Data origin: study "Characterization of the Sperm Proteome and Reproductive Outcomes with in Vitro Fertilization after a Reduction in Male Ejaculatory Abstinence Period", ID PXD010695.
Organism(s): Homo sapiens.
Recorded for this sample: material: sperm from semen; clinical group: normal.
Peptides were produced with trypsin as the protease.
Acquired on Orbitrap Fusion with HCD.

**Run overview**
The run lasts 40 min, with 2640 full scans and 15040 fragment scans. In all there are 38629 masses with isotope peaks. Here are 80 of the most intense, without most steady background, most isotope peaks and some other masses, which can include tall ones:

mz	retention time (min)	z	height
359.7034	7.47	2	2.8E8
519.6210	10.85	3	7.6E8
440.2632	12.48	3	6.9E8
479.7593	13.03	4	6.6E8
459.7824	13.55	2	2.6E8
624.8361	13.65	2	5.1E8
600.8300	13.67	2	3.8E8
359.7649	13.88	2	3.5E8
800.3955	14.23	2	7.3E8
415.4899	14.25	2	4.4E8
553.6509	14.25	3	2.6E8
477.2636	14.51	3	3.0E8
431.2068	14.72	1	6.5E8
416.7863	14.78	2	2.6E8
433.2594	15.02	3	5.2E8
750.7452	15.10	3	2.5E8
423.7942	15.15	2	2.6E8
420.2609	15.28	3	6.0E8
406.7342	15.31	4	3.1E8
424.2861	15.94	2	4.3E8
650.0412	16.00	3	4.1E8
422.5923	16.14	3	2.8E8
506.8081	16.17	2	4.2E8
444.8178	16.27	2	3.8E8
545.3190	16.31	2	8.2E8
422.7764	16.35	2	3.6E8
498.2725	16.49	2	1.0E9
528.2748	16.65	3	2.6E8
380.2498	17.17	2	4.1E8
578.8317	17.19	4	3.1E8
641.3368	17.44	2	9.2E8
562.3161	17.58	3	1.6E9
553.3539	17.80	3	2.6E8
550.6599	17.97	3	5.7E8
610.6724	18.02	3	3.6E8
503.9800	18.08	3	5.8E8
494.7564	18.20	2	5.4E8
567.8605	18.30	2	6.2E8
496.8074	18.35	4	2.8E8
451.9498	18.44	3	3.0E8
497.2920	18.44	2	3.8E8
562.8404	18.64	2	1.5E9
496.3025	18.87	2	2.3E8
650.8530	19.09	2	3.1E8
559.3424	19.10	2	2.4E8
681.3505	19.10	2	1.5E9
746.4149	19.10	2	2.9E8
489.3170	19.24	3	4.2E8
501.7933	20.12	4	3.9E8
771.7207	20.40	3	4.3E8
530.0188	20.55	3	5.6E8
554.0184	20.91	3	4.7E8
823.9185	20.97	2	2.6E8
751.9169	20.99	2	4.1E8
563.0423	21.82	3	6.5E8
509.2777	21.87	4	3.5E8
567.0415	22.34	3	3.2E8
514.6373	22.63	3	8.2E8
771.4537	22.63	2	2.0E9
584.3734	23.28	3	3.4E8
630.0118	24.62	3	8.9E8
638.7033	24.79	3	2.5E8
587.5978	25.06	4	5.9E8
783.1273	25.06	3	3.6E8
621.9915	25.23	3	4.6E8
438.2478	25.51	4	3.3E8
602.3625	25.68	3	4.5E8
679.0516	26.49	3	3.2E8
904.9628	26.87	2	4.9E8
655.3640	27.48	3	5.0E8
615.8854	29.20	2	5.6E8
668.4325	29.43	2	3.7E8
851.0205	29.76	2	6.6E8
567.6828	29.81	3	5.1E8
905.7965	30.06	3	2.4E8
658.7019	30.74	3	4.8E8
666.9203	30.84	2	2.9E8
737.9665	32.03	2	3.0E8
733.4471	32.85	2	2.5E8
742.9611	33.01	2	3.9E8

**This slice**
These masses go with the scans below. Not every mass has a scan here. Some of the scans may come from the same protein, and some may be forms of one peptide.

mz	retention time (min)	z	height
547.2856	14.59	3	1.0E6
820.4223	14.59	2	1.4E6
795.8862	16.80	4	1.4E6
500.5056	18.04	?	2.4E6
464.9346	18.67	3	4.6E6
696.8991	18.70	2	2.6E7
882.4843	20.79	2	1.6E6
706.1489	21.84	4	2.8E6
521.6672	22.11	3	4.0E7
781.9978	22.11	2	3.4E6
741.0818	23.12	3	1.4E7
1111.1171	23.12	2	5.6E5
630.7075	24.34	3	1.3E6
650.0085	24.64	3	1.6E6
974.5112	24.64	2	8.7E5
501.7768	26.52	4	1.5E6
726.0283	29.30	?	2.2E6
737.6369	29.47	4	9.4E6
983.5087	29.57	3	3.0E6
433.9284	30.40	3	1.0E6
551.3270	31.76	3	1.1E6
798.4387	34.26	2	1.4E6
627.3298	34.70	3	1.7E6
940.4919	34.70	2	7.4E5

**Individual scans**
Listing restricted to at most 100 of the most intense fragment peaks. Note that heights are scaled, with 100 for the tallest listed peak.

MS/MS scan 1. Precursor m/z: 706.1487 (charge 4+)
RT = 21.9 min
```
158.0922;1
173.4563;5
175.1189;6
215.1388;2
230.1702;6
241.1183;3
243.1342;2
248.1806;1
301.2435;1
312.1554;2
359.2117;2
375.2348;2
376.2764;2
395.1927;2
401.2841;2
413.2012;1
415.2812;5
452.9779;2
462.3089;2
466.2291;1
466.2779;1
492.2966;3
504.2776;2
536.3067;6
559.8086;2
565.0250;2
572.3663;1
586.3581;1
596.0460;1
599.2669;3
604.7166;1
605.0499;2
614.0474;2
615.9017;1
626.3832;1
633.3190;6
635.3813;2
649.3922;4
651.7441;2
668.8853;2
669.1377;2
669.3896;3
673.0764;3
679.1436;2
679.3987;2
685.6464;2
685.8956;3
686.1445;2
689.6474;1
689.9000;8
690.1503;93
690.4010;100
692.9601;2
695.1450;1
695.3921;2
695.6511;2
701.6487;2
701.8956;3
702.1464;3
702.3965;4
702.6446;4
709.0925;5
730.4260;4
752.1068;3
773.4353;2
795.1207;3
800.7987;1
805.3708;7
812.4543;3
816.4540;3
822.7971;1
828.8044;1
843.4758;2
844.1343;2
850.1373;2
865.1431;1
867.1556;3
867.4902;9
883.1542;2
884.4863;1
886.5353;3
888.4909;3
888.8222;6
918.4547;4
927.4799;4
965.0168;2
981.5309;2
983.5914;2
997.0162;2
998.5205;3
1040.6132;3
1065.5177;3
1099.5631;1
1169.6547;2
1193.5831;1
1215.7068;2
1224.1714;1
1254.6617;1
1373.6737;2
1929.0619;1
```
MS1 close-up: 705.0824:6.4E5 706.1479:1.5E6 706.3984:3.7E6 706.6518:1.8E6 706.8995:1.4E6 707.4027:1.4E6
Fragment annotation:
mz,ion
175.1189,y1 +R
375.2348,y3 +TV
504.2776,y4 +E
633.3190,y5 +E
805.3708,y7 +GD
918.4547,y8 +L
1065.5177,y9 +F
1193.5831,y10 +Q
997.0162,y15(2+)
359.2117,b1 +[+229.1629]-E
415.2812,b3(2+) +LK[+229.1629]
692.9601,b6(2+) +PTK[+229.1629]
462.3089,b6(3+)
586.3581,b9(3+) +PM[+15.9949]Q
635.3813,b10(3+) +F
673.0764,b11(3+) +L
730.4260,b13(3+) +GD
773.4353,b14(3+) +E
1224.1714,b15(2+) +E
816.4540,b15(3+)
850.1373,b16(3+) +T
883.1542,b17(3+) +V
158.0922,y1-NH3
1373.6737,y12-CH4SO
965.0168,y15-CH4SO(2+)
690.1503,precursor-CH4SO(4+)
701.6487,precursor-H2O(4+)
701.8956,precursor-NH3(4+)
230.1702,intact tag
690.4010,precursor-CH4SO(4+) 13C
702.1464,precursor-NH3(4+) 13C
702.3965,precursor-NH3(4+) 13C2
702.6446,precursor-NH3(4+) 13C3
Best match: [+229.1629]-ELK[+229.1629]PTK[+229.1629]PM[+15.9949]QFLGDEETVR
Chance of being right: 99%
Source protein: Phosphoglycerate mutase 2 (PGAM2, P15259)

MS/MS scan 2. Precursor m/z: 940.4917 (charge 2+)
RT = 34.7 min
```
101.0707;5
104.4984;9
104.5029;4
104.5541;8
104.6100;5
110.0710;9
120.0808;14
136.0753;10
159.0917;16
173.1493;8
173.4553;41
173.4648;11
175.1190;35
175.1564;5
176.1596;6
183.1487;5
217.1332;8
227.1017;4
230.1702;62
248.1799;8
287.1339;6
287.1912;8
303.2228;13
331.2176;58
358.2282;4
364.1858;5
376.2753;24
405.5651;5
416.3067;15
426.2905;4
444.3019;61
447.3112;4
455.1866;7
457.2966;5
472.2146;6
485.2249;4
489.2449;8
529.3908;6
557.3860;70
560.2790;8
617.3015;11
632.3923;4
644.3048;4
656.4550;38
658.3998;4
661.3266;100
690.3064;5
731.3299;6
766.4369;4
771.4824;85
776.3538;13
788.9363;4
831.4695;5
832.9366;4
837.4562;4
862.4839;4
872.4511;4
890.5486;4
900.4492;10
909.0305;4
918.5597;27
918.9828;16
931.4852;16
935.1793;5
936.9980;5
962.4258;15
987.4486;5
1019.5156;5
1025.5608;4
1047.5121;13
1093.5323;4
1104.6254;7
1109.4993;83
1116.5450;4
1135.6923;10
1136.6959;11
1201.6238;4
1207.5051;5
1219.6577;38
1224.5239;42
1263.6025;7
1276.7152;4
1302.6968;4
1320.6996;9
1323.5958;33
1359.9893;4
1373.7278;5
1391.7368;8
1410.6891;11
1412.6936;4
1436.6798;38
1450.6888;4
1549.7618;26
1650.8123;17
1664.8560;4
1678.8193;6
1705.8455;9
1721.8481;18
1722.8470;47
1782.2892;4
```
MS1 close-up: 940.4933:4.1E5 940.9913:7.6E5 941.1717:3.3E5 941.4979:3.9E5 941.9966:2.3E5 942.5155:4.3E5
Fragment annotation:
mz,ion
175.1190,y1 +R
489.2449,y4 +GQE
560.2790,y5 +A
661.3266,y6 +T
776.3538,y7 +D
962.4258,y8 +W
1109.4993,y9 +F
1224.5239,y10 +D
1323.5958,y11 +V
1436.6798,y12 +L
1549.7618,y13 +I
331.2176,b1 +[+229.1629]-T
444.3019,b2 +I
557.3860,b3 +L
656.4550,b4 +V
771.4824,b5 +D
1104.6254,b7 +FW
1219.6577,b8 +D
1320.6996,b9 +T
1391.7368,b10 +A
287.1339,y2-NH3
472.2146,y4-NH3
644.3048,y6-NH3
1207.5051,y10-NH3
426.2905,b2-H2O
1302.6968,b9-H2O
1373.7278,b10-H2O
303.2228,a1
416.3067,a2
529.3908,a3
931.4852,precursor-H2O(2+)
101.0707,immonium Q
120.0808,immonium F
159.0917,immonium W
230.1702,intact tag
Best match: [+229.1629]-TILVDFWDTAGQER
Chance of being right: 99%
Source protein: Rab-like protein 2A (RABL2A, Q9UBK7) (or a close relative)

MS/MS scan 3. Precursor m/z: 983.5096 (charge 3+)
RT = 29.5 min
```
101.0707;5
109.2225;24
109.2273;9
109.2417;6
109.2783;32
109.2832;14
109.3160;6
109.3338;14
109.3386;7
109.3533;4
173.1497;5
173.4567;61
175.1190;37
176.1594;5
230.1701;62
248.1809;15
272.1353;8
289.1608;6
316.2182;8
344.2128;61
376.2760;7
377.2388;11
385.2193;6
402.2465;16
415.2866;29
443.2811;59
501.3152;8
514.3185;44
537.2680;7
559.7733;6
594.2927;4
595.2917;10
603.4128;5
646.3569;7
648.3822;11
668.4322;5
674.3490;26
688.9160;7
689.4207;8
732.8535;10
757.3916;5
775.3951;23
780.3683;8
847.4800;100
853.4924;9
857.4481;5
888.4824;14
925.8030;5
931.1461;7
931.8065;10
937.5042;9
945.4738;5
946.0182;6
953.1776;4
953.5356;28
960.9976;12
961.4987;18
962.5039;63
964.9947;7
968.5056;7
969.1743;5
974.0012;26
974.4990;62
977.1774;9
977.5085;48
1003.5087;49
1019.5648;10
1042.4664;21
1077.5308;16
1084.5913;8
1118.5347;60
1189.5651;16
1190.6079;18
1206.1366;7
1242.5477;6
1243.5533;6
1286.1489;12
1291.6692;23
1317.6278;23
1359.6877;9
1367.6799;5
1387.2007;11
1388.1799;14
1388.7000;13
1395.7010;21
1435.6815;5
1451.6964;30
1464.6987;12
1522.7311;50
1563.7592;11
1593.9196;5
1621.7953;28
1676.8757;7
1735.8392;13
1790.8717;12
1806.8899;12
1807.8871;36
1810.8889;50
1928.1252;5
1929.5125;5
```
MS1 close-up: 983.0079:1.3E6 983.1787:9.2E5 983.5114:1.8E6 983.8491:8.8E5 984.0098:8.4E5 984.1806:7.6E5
Fragment annotation:
mz,ion
175.1190,y1 +R
603.4128,y3 +AK[+229.1629]
1019.5648,y7
688.9160,y8(2+) +K[+229.1629]
853.4924,y11(2+) +LSE
953.5356,y13(2+) +AE
1084.5913,y15(2+) +FD
1206.1366,y17(2+) +GW
1286.1489,y18(2+) +C[+57.0215]
377.2388,b1 +[+229.1629]-F
537.2680,b2 +C[+57.0215]
594.2927,b3 +G
780.3683,b4 +W
1042.4664,b6 +FD
1242.5477,b8 +AE
964.9947,b12(2+)
1387.2007,b18(2+)
977.1774,precursor-H2O(3+)
977.5085,precursor-NH3(3+)
230.1701,intact tag
595.2917,b3 13C
689.4207,y8(2+) 13C
1243.5533,b8 13C
Best match: [+229.1629]-FC[+57.0215]GWFDAELSEK[+229.1629]GTEEAK[+229.1629]R as its M+1 isotope
Chance of being right: 80%
Source protein: Phosphoglycerate mutase 2 (PGAM2, P15259), if the peptide is right

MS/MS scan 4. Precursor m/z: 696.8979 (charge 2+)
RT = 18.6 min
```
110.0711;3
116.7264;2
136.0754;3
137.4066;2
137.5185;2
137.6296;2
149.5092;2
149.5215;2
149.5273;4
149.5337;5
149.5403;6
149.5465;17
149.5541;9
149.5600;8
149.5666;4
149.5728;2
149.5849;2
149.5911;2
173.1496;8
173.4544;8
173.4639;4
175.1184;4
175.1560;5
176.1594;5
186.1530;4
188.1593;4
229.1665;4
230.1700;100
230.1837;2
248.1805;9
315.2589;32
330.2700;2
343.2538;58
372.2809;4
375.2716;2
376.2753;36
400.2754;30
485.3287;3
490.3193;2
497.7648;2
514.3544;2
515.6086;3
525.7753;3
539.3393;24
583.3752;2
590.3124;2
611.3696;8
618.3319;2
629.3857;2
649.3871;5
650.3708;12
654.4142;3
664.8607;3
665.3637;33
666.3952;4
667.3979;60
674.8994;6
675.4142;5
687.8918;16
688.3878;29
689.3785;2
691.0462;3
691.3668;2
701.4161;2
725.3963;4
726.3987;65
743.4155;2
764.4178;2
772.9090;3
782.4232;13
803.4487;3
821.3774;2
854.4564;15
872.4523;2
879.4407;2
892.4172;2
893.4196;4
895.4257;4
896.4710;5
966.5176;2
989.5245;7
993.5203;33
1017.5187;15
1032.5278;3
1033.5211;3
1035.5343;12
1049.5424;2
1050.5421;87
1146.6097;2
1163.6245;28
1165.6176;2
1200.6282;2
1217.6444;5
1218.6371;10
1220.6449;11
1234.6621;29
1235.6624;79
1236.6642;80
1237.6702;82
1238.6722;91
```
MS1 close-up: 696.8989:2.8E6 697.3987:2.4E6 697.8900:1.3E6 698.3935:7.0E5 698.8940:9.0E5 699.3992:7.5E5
Fragment annotation:
mz,ion
376.2753,y1 +K[+229.1629]
539.3393,y2 +Y
667.3979,y3 +Q
782.4232,y4 +D
896.4710,y5 +N
993.5203,y6 +P
1050.5421,y7 +G
525.7753,y7(2+)
343.2538,b1 +[+229.1629]-L
400.2754,b2 +G
611.3696,b4 +PN
726.3987,b5 +D
854.4564,b6 +Q
1017.5187,b7 +Y
649.3871,y3-H2O
650.3708,y3-NH3
764.4178,y4-H2O
879.4407,y5-NH3
1032.5278,y7-H2O
1033.5211,y7-NH3
315.2589,a1
372.2809,a2
583.3752,a4
989.5245,a7
687.8918,precursor-H2O(2+)
688.3878,precursor-NH3(2+)
136.0754,immonium Y
230.1700,intact tag
Best match: [+229.1629]-LGPNDQYK[+229.1629]
Chance of being right: 99%
Source protein: Cytochrome c oxidase subunit NDUFA4 (NDUFA4, O00483)

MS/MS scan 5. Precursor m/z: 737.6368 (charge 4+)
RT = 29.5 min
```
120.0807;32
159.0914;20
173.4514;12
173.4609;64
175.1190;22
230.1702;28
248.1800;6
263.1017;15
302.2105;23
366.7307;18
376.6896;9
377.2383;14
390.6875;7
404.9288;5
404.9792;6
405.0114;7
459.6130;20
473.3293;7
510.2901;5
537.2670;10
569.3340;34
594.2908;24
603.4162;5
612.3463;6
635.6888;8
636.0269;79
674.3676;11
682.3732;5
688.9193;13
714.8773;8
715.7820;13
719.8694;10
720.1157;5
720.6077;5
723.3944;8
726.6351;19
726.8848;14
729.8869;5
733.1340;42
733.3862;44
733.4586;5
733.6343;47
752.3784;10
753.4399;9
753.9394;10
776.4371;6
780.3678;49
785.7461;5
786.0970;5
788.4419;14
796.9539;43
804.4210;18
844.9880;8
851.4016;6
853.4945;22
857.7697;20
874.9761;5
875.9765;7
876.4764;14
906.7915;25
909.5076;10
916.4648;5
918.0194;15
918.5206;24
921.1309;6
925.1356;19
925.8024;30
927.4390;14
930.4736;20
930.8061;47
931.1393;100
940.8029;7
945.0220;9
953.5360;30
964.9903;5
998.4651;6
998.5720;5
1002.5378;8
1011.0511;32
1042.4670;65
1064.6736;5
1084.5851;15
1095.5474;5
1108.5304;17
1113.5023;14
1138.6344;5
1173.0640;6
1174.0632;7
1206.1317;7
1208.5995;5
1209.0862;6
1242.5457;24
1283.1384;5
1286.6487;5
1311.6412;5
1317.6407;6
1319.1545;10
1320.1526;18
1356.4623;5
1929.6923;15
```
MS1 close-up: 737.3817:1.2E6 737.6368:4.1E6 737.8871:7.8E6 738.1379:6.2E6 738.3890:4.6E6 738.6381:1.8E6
Fragment annotation:
mz,ion
175.1190,y1 +R
603.4162,y3 +AK[+229.1629]
302.2105,y3(2+)
366.7307,y4(2+) +E
510.2901,y7(2+) +GTE
688.9193,y8(2+) +K[+229.1629]
459.6130,y8(3+)
753.4399,y9(2+) +E
796.9539,y10(2+) +S
853.4945,y11(2+) +L
569.3340,y11(3+)
918.0194,y12(2+) +E
612.3463,y12(3+)
953.5360,y13(2+) +A
636.0269,y13(3+)
1011.0511,y14(2+) +D
674.3676,y14(3+)
1084.5851,y15(2+) +F
723.3944,y15(3+)
1206.1317,y17(2+) +GW
804.4210,y17(3+)
857.7697,y18(3+) +C[+57.0215]
377.2383,b1 +[+229.1629]-F
537.2670,b2 +C[+57.0215]
594.2908,b3 +G
780.3678,b4 +W
927.4390,b5 +F
1042.4670,b6 +D
1113.5023,b7 +A
1242.5457,b8 +E
964.9903,b12(2+)
1108.5304,b15(2+) +GTE
1173.0640,b16(2+) +E
925.1356,b18(3+) +AK[+229.1629]
1002.5378,y7-NH3
788.4419,y10-NH3(2+)
844.9880,y11-NH3(2+)
909.5076,y12-NH3(2+)
945.0220,y13-NH3(2+)
752.3784,a4
733.1340,precursor-H2O(4+)
733.3862,precursor-NH3(4+)
263.1017,int FD
120.0807,immonium F
159.0914,immonium W
230.1702,intact tag
733.6343,precursor-NH3(4+) 13C
753.9394,y9(2+) 13C
918.5206,y12(2+) 13C
Best match: [+229.1629]-FC[+57.0215]GWFDAELSEK[+229.1629]GTEEAK[+229.1629]R
Chance of being right: 98%
Source protein: Phosphoglycerate mutase 2 (PGAM2, P15259)

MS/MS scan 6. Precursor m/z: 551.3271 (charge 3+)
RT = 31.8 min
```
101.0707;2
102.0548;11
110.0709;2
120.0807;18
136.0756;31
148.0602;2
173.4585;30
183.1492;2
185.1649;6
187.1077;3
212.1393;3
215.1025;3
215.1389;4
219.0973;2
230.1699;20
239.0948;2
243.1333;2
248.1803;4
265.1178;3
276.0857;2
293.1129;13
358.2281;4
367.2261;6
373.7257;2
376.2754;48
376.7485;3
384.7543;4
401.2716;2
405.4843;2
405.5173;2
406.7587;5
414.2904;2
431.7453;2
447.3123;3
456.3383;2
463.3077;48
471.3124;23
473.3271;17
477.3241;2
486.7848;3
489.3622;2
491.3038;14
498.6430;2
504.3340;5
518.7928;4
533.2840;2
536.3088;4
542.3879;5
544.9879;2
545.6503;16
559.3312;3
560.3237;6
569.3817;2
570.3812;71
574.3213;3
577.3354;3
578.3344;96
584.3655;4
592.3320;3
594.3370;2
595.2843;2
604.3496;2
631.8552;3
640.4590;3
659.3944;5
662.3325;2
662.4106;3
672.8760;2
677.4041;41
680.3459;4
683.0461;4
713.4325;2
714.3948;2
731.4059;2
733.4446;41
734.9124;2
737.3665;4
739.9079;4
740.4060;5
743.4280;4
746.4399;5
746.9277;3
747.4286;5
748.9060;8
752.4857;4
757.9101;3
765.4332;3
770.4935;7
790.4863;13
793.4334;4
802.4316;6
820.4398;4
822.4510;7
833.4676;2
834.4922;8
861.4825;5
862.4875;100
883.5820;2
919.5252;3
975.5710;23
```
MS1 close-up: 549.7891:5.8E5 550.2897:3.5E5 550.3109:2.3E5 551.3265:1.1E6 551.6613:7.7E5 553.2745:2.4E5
Fragment annotation:
mz,ion
376.2754,y1 +K[+229.1629]
463.3077,y2 +S
578.3344,y3 +D
677.4041,y4 +V
790.4863,y5 +L
919.5252,y6 +E
358.2281,b2 +[+229.1629]-GA
471.3124,b3 +L
570.3812,b4 +V
733.4446,b5 +Y
862.4875,b6 +E
975.5710,b7 +L
560.3237,y3-H2O
659.3944,y4-H2O
533.2840,y7-NH3(2+)
542.3879,a4
834.4922,a6
545.6503,precursor-NH3(3+)
187.1077,int VD-CO
215.1025,int VD
215.1389,int EL-CO
243.1333,int EL
265.1178,int YE-CO
293.1129,int YE
102.0548,immonium E
136.0756,immonium Y
230.1699,intact tag
Best match: [+229.1629]-GALVYELVDSK[+229.1629]
Chance of being right: 99%
Source protein: N-acetylated-alpha-linked acidic dipeptidase 2 (NAALAD2, Q9Y3Q0)

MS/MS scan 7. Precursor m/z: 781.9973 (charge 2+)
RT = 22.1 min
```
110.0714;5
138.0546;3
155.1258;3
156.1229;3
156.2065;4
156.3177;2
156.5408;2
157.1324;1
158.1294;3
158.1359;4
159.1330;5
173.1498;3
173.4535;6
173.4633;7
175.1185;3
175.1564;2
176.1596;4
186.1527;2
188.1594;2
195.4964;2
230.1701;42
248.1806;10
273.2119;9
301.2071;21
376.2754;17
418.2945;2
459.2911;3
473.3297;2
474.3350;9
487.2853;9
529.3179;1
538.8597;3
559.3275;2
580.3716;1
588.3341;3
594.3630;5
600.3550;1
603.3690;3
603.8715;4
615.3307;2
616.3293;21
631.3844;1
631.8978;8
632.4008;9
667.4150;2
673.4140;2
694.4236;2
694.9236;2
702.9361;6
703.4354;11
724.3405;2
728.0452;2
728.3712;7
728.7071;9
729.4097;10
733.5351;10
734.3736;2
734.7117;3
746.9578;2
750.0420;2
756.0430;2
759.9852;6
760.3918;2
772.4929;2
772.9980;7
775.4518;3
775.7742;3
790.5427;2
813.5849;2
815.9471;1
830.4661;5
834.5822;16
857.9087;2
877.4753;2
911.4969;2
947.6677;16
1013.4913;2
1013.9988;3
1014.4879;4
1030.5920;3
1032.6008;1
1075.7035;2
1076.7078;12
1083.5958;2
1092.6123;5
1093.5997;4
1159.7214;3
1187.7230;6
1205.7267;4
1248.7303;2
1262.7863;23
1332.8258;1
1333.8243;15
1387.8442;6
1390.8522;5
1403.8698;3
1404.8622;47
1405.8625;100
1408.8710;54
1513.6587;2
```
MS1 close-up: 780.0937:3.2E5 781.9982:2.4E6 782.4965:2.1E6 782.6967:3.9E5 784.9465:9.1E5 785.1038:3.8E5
Fragment annotation:
mz,ion
376.2754,y1 +K[+229.1629]
733.5351,y2 +K[+229.1629]
834.5822,y3 +T
947.6677,y4 +I
474.3350,y4(2+)
1076.7078,y5 +E
538.8597,y5(2+)
1262.7863,y6 +W
631.8978,y6(2+)
301.2071,b1 +[+229.1629]-A
487.2853,b2 +W
616.3293,b3 +E
729.4097,b4 +I
830.4661,b5 +T
1187.7230,b6 +K[+229.1629]
594.3630,b6(2+)
273.2119,a1
459.2911,a2
588.3341,a3
1159.7214,a6
772.9980,precursor-H2O(2+)
230.1701,intact tag
632.4008,y6(2+) 13C
Best match: [+229.1629]-AWEITK[+229.1629]K[+229.1629]
Chance of being right: 99%
Source protein: Glycogen phosphorylase, brain form (PYGB, P11216)

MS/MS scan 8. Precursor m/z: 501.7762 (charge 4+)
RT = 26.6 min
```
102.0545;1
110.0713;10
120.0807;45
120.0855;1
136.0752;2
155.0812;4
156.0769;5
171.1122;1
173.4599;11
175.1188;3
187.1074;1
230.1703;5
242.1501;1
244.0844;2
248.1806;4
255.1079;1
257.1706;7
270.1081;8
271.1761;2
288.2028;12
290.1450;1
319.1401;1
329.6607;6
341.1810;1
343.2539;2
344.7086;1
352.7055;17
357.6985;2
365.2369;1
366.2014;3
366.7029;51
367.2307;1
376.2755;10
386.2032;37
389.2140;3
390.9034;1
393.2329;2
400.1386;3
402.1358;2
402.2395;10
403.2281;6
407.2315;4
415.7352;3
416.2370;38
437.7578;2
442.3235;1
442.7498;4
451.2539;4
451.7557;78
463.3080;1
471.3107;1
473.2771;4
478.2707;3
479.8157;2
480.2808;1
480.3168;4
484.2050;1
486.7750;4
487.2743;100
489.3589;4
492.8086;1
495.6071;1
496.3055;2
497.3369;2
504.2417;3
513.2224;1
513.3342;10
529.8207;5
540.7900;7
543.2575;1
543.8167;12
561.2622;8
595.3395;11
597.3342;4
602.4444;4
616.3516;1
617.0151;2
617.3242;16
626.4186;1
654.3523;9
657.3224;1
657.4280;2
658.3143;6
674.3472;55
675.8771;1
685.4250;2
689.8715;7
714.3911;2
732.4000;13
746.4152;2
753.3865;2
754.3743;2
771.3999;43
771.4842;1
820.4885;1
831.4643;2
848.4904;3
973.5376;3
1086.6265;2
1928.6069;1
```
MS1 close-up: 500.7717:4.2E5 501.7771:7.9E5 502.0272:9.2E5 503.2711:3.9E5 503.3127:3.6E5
Fragment annotation:
mz,ion
288.2028,y2 +RL
403.2281,y3 +D
617.3242,y5 +DV
674.3472,y6 +G
771.3999,y7 +P
386.2032,y7(2+)
367.2307,b1 +[+229.1629]-H
480.3168,b2 +L
595.3395,b3 +D
732.4000,b4 +H
366.7029,b4(2+)
831.4643,b5 +V
416.2370,b5(2+)
451.7557,b6(2+) +A
973.5376,b7 +A
487.2743,b7(2+)
1086.6265,b8 +L
543.8167,b8(2+)
271.1761,y2-NH3
657.3224,y6-NH3
753.3865,y7-H2O
754.3743,y7-NH3
714.3911,b4-H2O
357.6985,b4-H2O(2+)
407.2315,b5-H2O(2+)
442.7498,b6-H2O(2+)
478.2707,b7-H2O(2+)
155.0812,int PG
171.1122,int VA
242.1501,int VAA
270.1081,int PGD
484.2050,int PGDVD
110.0713,immonium H
120.0807,immonium F
230.1703,intact tag
Best match: [+229.1629]-HLDHVAALFPGDVDRL
Chance of being right: 99%
Source protein: Glycogen phosphorylase, brain form (PYGB, P11216)

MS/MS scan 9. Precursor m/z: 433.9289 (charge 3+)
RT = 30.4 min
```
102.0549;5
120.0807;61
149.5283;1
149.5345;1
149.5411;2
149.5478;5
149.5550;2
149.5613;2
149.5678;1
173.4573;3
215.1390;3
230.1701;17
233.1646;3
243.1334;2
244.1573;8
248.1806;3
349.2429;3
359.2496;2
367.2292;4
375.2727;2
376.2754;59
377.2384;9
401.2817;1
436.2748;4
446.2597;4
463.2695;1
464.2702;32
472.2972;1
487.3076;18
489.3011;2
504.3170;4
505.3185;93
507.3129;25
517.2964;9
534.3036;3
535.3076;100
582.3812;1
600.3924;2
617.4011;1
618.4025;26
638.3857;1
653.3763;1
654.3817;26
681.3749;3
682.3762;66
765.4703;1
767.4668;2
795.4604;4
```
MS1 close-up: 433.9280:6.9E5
Fragment annotation:
mz,ion
376.2754,y1 +K[+229.1629]
505.3185,y2 +E
618.4025,y3 +L
765.4703,y4 +F
377.2384,b1 +[+229.1629]-F
464.2702,b2 +S
535.3076,b3 +A
682.3762,b4 +F
795.4604,b5 +L
359.2496,y1-NH3
487.3076,y2-H2O
244.1573,y2-H2O(2+)
600.3924,y3-H2O
446.2597,b2-H2O
517.2964,b3-H2O
349.2429,a1
436.2748,a2
507.3129,a3
654.3817,a4
767.4668,a5
215.1390,int LE-CO
243.1334,int LE
102.0549,immonium E
120.0807,immonium F
230.1701,intact tag
Best match: [+229.1629]-FSAFLEK[+229.1629]
Chance of being right: 99%
Source protein: Glycogen phosphorylase, brain form (PYGB, P11216)

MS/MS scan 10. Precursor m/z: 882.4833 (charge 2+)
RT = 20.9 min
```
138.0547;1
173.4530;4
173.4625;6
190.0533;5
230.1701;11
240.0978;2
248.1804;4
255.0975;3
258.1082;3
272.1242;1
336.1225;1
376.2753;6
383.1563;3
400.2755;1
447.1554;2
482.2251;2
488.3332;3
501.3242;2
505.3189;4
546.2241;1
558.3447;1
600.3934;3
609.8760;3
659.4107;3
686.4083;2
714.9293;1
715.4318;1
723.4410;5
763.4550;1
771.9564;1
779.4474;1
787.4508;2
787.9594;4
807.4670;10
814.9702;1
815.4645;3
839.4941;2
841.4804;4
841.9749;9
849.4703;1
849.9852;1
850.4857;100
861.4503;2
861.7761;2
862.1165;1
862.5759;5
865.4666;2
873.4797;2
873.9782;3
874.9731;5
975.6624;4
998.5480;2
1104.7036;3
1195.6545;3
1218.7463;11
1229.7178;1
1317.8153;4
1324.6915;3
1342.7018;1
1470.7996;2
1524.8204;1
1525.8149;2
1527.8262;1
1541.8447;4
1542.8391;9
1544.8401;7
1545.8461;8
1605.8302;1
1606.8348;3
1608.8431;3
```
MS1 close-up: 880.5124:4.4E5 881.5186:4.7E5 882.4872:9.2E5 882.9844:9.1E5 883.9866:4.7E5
Fragment annotation:
mz,ion
376.2753,y1 +K[+229.1629]
505.3189,y2 +E
862.5759,y3 +K[+229.1629]
975.6624,y4 +L
1104.7036,y5 +E
1218.7463,y6 +N
609.8760,y6(2+)
1317.8153,y7 +V
659.4107,y7(2+)
723.4410,y8(2+) +Q
787.9594,y9(2+) +E
190.0533,b1 +[+42.0106]-M[+15.9949]
447.1554,b3 +EQ
546.2241,b4 +V
714.9293,y8-NH3(2+)
779.4474,y9-NH3(2+)
255.0975,b2-CH4SO
383.1563,b3-CH4SO
482.2251,b4-CH4SO
1195.6545,b8-CH4SO
1324.6915,b9-CH4SO
850.4857,precursor-CH4SO(2+)
873.4797,precursor-H2O(2+)
873.9782,precursor-NH3(2+)
600.3934,int ELK[+229.1629]
230.1701,intact tag
715.4318,y8-NH3(2+) 13C
Best match: [+42.0106]-M[+15.9949]EQVNELK[+229.1629]EK[+229.1629]
Chance of being right: 99%
Source protein: Stress-induced-phosphoprotein 1 (STIP1, P31948)

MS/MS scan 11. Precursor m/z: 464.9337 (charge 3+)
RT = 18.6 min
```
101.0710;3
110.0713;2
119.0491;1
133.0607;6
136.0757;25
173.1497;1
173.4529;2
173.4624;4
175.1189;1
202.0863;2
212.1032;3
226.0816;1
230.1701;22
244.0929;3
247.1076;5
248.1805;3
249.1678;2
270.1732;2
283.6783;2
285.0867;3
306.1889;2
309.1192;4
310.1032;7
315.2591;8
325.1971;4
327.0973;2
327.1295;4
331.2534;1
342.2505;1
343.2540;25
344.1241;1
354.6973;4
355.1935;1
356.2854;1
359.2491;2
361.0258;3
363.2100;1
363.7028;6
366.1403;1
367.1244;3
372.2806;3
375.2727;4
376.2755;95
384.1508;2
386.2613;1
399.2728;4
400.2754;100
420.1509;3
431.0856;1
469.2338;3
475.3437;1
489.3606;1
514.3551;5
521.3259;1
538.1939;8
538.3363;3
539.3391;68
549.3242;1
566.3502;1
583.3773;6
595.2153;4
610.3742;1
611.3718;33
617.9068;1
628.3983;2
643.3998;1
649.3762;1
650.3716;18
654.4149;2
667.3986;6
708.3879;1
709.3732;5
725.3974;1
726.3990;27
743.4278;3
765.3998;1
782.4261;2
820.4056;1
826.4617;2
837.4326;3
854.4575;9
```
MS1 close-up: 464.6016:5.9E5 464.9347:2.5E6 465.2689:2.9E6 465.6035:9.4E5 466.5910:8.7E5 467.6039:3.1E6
The same neutral mass as scan 4, at another charge and at about the same time. The peaks in common include that scan's b2, b4, b5, b6, y1, y2, y3 and y4.
Fragment annotation:
mz,ion
376.2755,y1 +K[+229.1629]
539.3391,y2 +Y
270.1732,y2(2+)
667.3986,y3 +Q
782.4261,y4 +D
343.2540,b1 +[+229.1629]-L
400.2754,b2 +G
611.3718,b4 +PN
726.3990,b5 +D
854.4575,b6 +Q
359.2491,y1-NH3
521.3259,y2-H2O
650.3716,y3-NH3
765.3998,y4-NH3
708.3879,b5-H2O
709.3732,b5-NH3
837.4326,b6-NH3
315.2591,a1
372.2806,a2
583.3773,a4
826.4617,a6
212.1032,int PN
244.0929,int DQ
327.1295,int PND
384.1508,int GPND
101.0710,immonium Q
136.0757,immonium Y
230.1701,intact tag
Best match: [+229.1629]-LGPNDQYK[+229.1629]
Chance of being right: 99%
Source protein: Cytochrome c oxidase subunit NDUFA4 (NDUFA4, O00483)

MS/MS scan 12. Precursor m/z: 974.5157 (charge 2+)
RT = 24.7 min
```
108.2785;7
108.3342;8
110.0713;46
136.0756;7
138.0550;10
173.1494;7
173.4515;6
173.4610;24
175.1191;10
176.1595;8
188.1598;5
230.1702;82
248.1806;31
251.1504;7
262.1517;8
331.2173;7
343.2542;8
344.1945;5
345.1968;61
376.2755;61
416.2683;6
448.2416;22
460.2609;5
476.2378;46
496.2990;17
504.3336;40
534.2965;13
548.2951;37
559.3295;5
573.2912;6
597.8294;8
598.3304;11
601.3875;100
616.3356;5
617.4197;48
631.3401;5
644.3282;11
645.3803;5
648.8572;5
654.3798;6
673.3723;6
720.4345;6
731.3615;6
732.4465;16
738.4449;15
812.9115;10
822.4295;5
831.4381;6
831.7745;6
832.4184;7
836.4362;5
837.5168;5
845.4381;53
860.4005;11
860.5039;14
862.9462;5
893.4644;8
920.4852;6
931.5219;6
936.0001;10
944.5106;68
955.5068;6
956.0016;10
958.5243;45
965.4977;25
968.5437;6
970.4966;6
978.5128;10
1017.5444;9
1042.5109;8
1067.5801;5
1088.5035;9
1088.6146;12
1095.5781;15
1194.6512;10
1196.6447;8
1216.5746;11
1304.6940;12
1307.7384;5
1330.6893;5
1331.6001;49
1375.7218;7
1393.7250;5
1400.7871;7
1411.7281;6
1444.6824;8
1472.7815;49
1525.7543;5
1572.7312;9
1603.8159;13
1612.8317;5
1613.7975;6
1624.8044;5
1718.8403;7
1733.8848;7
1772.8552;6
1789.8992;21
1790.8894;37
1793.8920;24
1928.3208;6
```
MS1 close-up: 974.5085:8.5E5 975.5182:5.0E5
Fragment annotation:
mz,ion
376.2755,y1 +K[+229.1629]
504.3336,y2 +Q
617.4197,y3 +L
732.4465,y4 +D
860.5039,y5 +Q
1088.6146,y7 +DL
1304.6940,y9 +SE
1375.7218,y10 +A
1472.7815,y11 +P
1603.8159,y12 +M
345.1968,b1 +[+229.1629]-D
476.2378,b2 +M
573.2912,b3 +P
644.3282,b4 +A
731.3615,b5 +S
860.4005,b6 +E
1088.5035,b8 +DL
1216.5746,b9 +Q
1331.6001,b10 +D
1444.6824,b11 +L
1572.7312,b12 +Q
448.2416,a2
616.3356,a4
965.4977,precursor-H2O(2+)
230.1702,intact tag
Best match: [+229.1629]-DMPASEDLQDLQK[+229.1629]
Chance of being right: 90%
Source protein: Selenoprotein P (SELENOP, P49908)

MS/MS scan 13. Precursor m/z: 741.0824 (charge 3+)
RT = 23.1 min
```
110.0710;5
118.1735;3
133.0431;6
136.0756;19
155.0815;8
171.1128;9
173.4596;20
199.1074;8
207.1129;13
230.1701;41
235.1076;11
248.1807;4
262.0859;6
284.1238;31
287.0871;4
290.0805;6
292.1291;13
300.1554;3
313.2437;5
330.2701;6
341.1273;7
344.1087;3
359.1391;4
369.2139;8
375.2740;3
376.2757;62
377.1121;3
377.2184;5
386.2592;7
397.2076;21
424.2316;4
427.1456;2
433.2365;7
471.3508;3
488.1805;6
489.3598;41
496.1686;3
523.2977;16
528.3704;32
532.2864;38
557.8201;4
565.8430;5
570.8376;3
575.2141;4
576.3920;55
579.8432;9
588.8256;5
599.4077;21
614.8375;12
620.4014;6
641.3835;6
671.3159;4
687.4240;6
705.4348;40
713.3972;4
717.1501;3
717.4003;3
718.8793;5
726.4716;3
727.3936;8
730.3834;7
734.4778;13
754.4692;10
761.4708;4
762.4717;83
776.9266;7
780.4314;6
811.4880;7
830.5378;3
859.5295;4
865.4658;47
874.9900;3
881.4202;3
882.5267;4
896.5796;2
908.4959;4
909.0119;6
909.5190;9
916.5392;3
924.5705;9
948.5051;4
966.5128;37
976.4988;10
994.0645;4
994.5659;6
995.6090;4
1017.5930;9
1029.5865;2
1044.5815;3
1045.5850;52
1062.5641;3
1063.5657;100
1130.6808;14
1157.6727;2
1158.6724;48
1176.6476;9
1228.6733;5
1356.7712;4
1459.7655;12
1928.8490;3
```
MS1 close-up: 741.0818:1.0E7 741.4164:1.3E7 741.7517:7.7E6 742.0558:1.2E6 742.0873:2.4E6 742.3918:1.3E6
Fragment annotation:
mz,ion
376.2757,y1 +K[+229.1629]
489.3598,y2 +L
576.3920,y3 +S
705.4348,y4 +E
865.4658,y5 +C[+57.0215]
433.2365,y5(2+)
966.5128,y6 +T
1063.5657,y7 +P
532.2864,y7(2+)
1176.6476,y8 +L
588.8256,y8(2+)
1459.7655,y11 +PGE
730.3834,y11(2+)
909.0119,y12(2+) +K[+229.1629]
994.0645,y14(2+) +GL
1029.5865,y15(2+) +A
235.1076,b2 +YA
292.1291,b3 +G
762.4717,b5 +LK[+229.1629]
859.5295,b6 +P
916.5392,b7 +G
1045.5850,b8 +E
523.2977,b8(2+)
1158.6724,b9 +L
579.8432,b9(2+)
1356.7712,b11 +PT
471.3508,y2-H2O
687.4240,y4-H2O
424.2316,y5-H2O(2+)
948.5051,y6-H2O
570.8376,b9-H2O(2+)
207.1129,a2
734.4778,a5
1017.5930,a8
1130.6808,a9
155.0815,int PG
171.1128,int GL
199.1074,int PT
262.0859,int TC[+57.0215]
284.1238,int PGE
290.0805,int C[+57.0215]E
300.1554,int GEL
341.1273,int PTC[+57.0215]-H2O
359.1391,int PTC[+57.0215]
377.1121,int C[+57.0215]ES
397.2076,int PGEL
488.1805,int PTC[+57.0215]E
528.3704,int GLK[+229.1629]
575.2141,int PTC[+57.0215]ES
599.4077,int AGLK[+229.1629]
641.3835,int K[+229.1629]PGE
133.0431,immonium C(cam)
136.0756,immonium Y
230.1701,intact tag
909.5190,y12(2+) 13C
994.5659,y14(2+) 13C
Best match: YAGLK[+229.1629]PGELPTC[+57.0215]ESLK[+229.1629]
Chance of being right: 99%
Source protein: Phosphoglycerate mutase 2 (PGAM2, P15259)

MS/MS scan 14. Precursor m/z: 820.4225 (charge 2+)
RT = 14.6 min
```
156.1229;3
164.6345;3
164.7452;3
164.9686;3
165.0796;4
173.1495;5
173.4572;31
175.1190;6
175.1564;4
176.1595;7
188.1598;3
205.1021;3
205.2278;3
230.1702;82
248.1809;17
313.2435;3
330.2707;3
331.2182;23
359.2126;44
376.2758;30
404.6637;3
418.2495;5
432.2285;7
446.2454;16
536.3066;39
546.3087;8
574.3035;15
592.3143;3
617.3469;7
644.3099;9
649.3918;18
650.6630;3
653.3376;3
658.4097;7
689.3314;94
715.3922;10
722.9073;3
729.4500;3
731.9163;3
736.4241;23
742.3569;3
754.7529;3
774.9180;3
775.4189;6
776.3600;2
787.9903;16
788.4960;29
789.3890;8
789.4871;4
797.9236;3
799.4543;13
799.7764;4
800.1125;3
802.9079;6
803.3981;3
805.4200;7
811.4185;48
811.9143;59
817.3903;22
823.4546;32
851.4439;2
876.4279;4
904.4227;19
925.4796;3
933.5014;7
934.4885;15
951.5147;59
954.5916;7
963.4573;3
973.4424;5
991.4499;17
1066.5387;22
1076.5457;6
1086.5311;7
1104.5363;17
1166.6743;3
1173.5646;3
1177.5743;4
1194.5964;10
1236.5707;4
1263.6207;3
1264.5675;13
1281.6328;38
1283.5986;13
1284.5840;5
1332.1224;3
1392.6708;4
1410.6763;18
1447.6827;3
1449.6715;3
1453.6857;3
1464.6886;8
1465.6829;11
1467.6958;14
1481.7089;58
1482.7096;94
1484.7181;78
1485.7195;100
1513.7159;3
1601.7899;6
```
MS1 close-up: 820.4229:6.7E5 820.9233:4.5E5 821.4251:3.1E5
Fragment annotation:
mz,ion
376.2758,y1 +K[+229.1629]
536.3066,y2 +C[+57.0215]
649.3918,y3 +L
736.4241,y4 +S
823.4546,y5 +S
951.5147,y6 +Q
1066.5387,y7 +D
1194.5964,y8 +Q
1281.6328,y9 +S
359.2126,b1 +[+229.1629]-E
446.2454,b2 +S
574.3035,b3 +Q
689.3314,b4 +D
817.3903,b5 +Q
904.4227,b6 +S
991.4499,b7 +S
1104.5363,b8 +L
1264.5675,b9 +C[+57.0215]
933.5014,y6-H2O
934.4885,y6-NH3
1177.5743,y8-NH3
1263.6207,y9-H2O
973.4424,b7-H2O
1086.5311,b8-H2O
331.2182,a1
418.2495,a2
546.3087,a3
789.3890,a5
876.4279,a6
963.4573,a7
1076.5457,a8
1236.5707,a9
811.4185,precursor-H2O(2+)
811.9143,precursor-NH3(2+)
230.1702,intact tag
Best match: [+229.1629]-ESQDQSSLC[+57.0215]K[+229.1629]
Chance of being right: 99%
Source protein: Selenoprotein P (SELENOP, P49908)

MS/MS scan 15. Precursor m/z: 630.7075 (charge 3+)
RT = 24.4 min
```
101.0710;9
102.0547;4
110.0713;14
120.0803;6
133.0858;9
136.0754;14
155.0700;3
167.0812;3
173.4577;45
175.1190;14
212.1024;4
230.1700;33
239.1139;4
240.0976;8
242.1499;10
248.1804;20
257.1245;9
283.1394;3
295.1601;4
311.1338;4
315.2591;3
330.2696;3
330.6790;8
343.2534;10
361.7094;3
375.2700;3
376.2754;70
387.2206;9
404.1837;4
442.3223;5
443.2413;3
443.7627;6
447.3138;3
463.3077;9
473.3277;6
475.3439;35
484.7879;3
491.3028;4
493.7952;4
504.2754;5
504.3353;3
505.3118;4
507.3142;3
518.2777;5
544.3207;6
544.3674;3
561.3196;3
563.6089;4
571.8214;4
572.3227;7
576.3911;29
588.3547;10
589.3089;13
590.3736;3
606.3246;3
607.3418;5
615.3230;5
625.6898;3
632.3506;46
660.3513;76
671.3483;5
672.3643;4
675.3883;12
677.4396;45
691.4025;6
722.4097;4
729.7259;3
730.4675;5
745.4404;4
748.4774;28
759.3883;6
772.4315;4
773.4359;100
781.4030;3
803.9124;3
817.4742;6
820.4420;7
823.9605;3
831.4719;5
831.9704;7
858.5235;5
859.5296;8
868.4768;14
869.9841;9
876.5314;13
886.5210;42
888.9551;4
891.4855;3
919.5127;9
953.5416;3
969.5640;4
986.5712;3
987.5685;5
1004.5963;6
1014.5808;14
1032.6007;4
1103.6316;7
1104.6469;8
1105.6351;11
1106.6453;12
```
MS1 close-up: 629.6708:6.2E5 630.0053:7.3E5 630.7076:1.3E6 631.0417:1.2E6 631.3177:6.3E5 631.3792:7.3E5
Fragment annotation:
mz,ion
376.2754,y1 +K[+229.1629]
475.3439,y2 +V
576.3911,y3 +T
677.4396,y4 +T
748.4774,y5 +A
876.5314,y6 +Q
1004.5963,y7 +Q
518.2777,b3 +[+229.1629]-SNS
589.3089,b4 +A
660.3513,b5 +A
773.4359,b6 +L
886.5210,b7 +I
1014.5808,b8 +Q
730.4675,y5-H2O
858.5235,y6-H2O
987.5685,y7-NH3
493.7952,y7-H2O(2+)
561.3196,a4
745.4404,a6
242.1499,int IQ
257.1245,int QQ
101.0710,immonium Q
230.1700,intact tag
Best match: [+229.1629]-SNSAALIQQATTVK[+229.1629]
Chance of being right: 99%
Source protein: Large ribosomal subunit protein uL6 (RPL9, P32969)

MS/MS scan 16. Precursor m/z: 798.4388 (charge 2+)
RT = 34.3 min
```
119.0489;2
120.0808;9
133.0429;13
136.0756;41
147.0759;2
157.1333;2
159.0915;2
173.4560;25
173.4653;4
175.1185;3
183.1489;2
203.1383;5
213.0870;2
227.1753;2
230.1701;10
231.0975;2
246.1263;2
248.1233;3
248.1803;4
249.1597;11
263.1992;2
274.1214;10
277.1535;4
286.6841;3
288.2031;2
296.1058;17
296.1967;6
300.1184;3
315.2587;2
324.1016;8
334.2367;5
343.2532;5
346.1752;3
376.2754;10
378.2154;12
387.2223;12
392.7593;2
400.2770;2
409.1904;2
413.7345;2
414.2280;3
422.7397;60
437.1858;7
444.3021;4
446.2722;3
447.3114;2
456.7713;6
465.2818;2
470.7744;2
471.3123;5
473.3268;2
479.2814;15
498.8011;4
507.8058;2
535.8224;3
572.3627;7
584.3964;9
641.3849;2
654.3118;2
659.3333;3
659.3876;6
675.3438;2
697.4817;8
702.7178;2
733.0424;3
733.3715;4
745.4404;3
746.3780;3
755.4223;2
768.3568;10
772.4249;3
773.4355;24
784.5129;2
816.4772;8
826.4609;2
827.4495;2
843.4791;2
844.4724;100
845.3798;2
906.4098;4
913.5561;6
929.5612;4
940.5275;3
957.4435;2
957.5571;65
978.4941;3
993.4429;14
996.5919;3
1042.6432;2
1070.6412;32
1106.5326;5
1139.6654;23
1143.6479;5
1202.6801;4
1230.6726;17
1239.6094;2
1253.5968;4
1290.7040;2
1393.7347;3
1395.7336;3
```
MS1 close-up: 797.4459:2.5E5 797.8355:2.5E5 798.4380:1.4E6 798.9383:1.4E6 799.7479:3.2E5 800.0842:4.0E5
Fragment annotation: none made
Best match: none found
Part of the spectrum fits: [+229.1629]-GLAILSETEFLSC[+57.0215]ANDASIR/3 at m/z 799.42, with y1 175.1185, y2 288.2031, b2 400.2770, y4 446.2722, b3 471.3123, b4 584.3964, y6 675.3438, b5 697.4817, y7 746.3780, b6 784.5129, y8 906.4098, b7 913.5561, y9 993.4429, y10 1106.5326, b9 1143.6479, y11 1253.5968

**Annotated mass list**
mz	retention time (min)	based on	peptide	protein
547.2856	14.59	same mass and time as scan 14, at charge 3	[+229.1629]-ESQDQSSLC[+57.0215]K[+229.1629]	SELENOP
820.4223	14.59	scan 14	[+229.1629]-ESQDQSSLC[+57.0215]K[+229.1629]	SELENOP
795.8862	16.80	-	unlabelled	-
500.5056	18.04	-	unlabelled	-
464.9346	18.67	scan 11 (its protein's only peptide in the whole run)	[+229.1629]-LGPNDQYK[+229.1629]	NDUFA4 (rests on one peptide)
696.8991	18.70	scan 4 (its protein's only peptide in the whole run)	[+229.1629]-LGPNDQYK[+229.1629]	NDUFA4 (rests on one peptide)
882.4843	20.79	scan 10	[+42.0106]-M[+15.9949]EQVNELK[+229.1629]EK[+229.1629]	STIP1
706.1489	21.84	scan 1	[+229.1629]-ELK[+229.1629]PTK[+229.1629]PM[+15.9949]QFLGDEETVR	PGAM2
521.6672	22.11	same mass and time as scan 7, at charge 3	[+229.1629]-AWEITK[+229.1629]K[+229.1629]	PYGB
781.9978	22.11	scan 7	[+229.1629]-AWEITK[+229.1629]K[+229.1629]	PYGB
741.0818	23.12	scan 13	YAGLK[+229.1629]PGELPTC[+57.0215]ESLK[+229.1629]	PGAM2
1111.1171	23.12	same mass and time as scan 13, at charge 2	YAGLK[+229.1629]PGELPTC[+57.0215]ESLK[+229.1629]	PGAM2
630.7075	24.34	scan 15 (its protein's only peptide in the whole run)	[+229.1629]-SNSAALIQQATTVK[+229.1629]	RPL9 (rests on one peptide)
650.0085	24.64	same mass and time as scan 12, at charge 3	[+229.1629]-DMPASEDLQDLQK[+229.1629]	SELENOP
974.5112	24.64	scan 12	[+229.1629]-DMPASEDLQDLQK[+229.1629]	SELENOP
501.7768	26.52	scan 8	[+229.1629]-HLDHVAALFPGDVDRL	PYGB
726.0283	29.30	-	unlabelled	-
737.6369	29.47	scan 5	[+229.1629]-FC[+57.0215]GWFDAELSEK[+229.1629]GTEEAK[+229.1629]R	PGAM2
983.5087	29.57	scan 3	[+229.1629]-FC[+57.0215]GWFDAELSEK[+229.1629]GTEEAK[+229.1629]R as its M+1 isotope (uncertain)	PGAM2, if the peptide is right
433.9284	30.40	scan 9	[+229.1629]-FSAFLEK[+229.1629]	PYGB
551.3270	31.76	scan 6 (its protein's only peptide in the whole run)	[+229.1629]-GALVYELVDSK[+229.1629]	NAALAD2 (rests on one peptide)
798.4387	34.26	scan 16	unlabelled	-
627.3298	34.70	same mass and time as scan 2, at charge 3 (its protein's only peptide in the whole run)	[+229.1629]-TILVDFWDTAGQER	RABL2A (or a close relative) (rests on one peptide)
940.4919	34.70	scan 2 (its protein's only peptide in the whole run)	[+229.1629]-TILVDFWDTAGQER	RABL2A (or a close relative) (rests on one peptide)

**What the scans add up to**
- Scans 1, 5 and 13: 3 peptides of Phosphoglycerate mutase 2 (PGAM2, P15259). These scans cover residues 22-40, 142-157 and 223-240 of its 253 residues. Scan 3 may belong here too.
- Scans 7, 8 and 9: 3 peptides of Glycogen phosphorylase, brain form (PYGB, P11216). These scans cover residues 365-371, 411-426 and 546-552 of its 843 residues.
- Scans 12 and 14: 2 peptides of Selenoprotein P (SELENOP, P49908). These scans cover residues 20-29 and 262-274 of its 381 residues.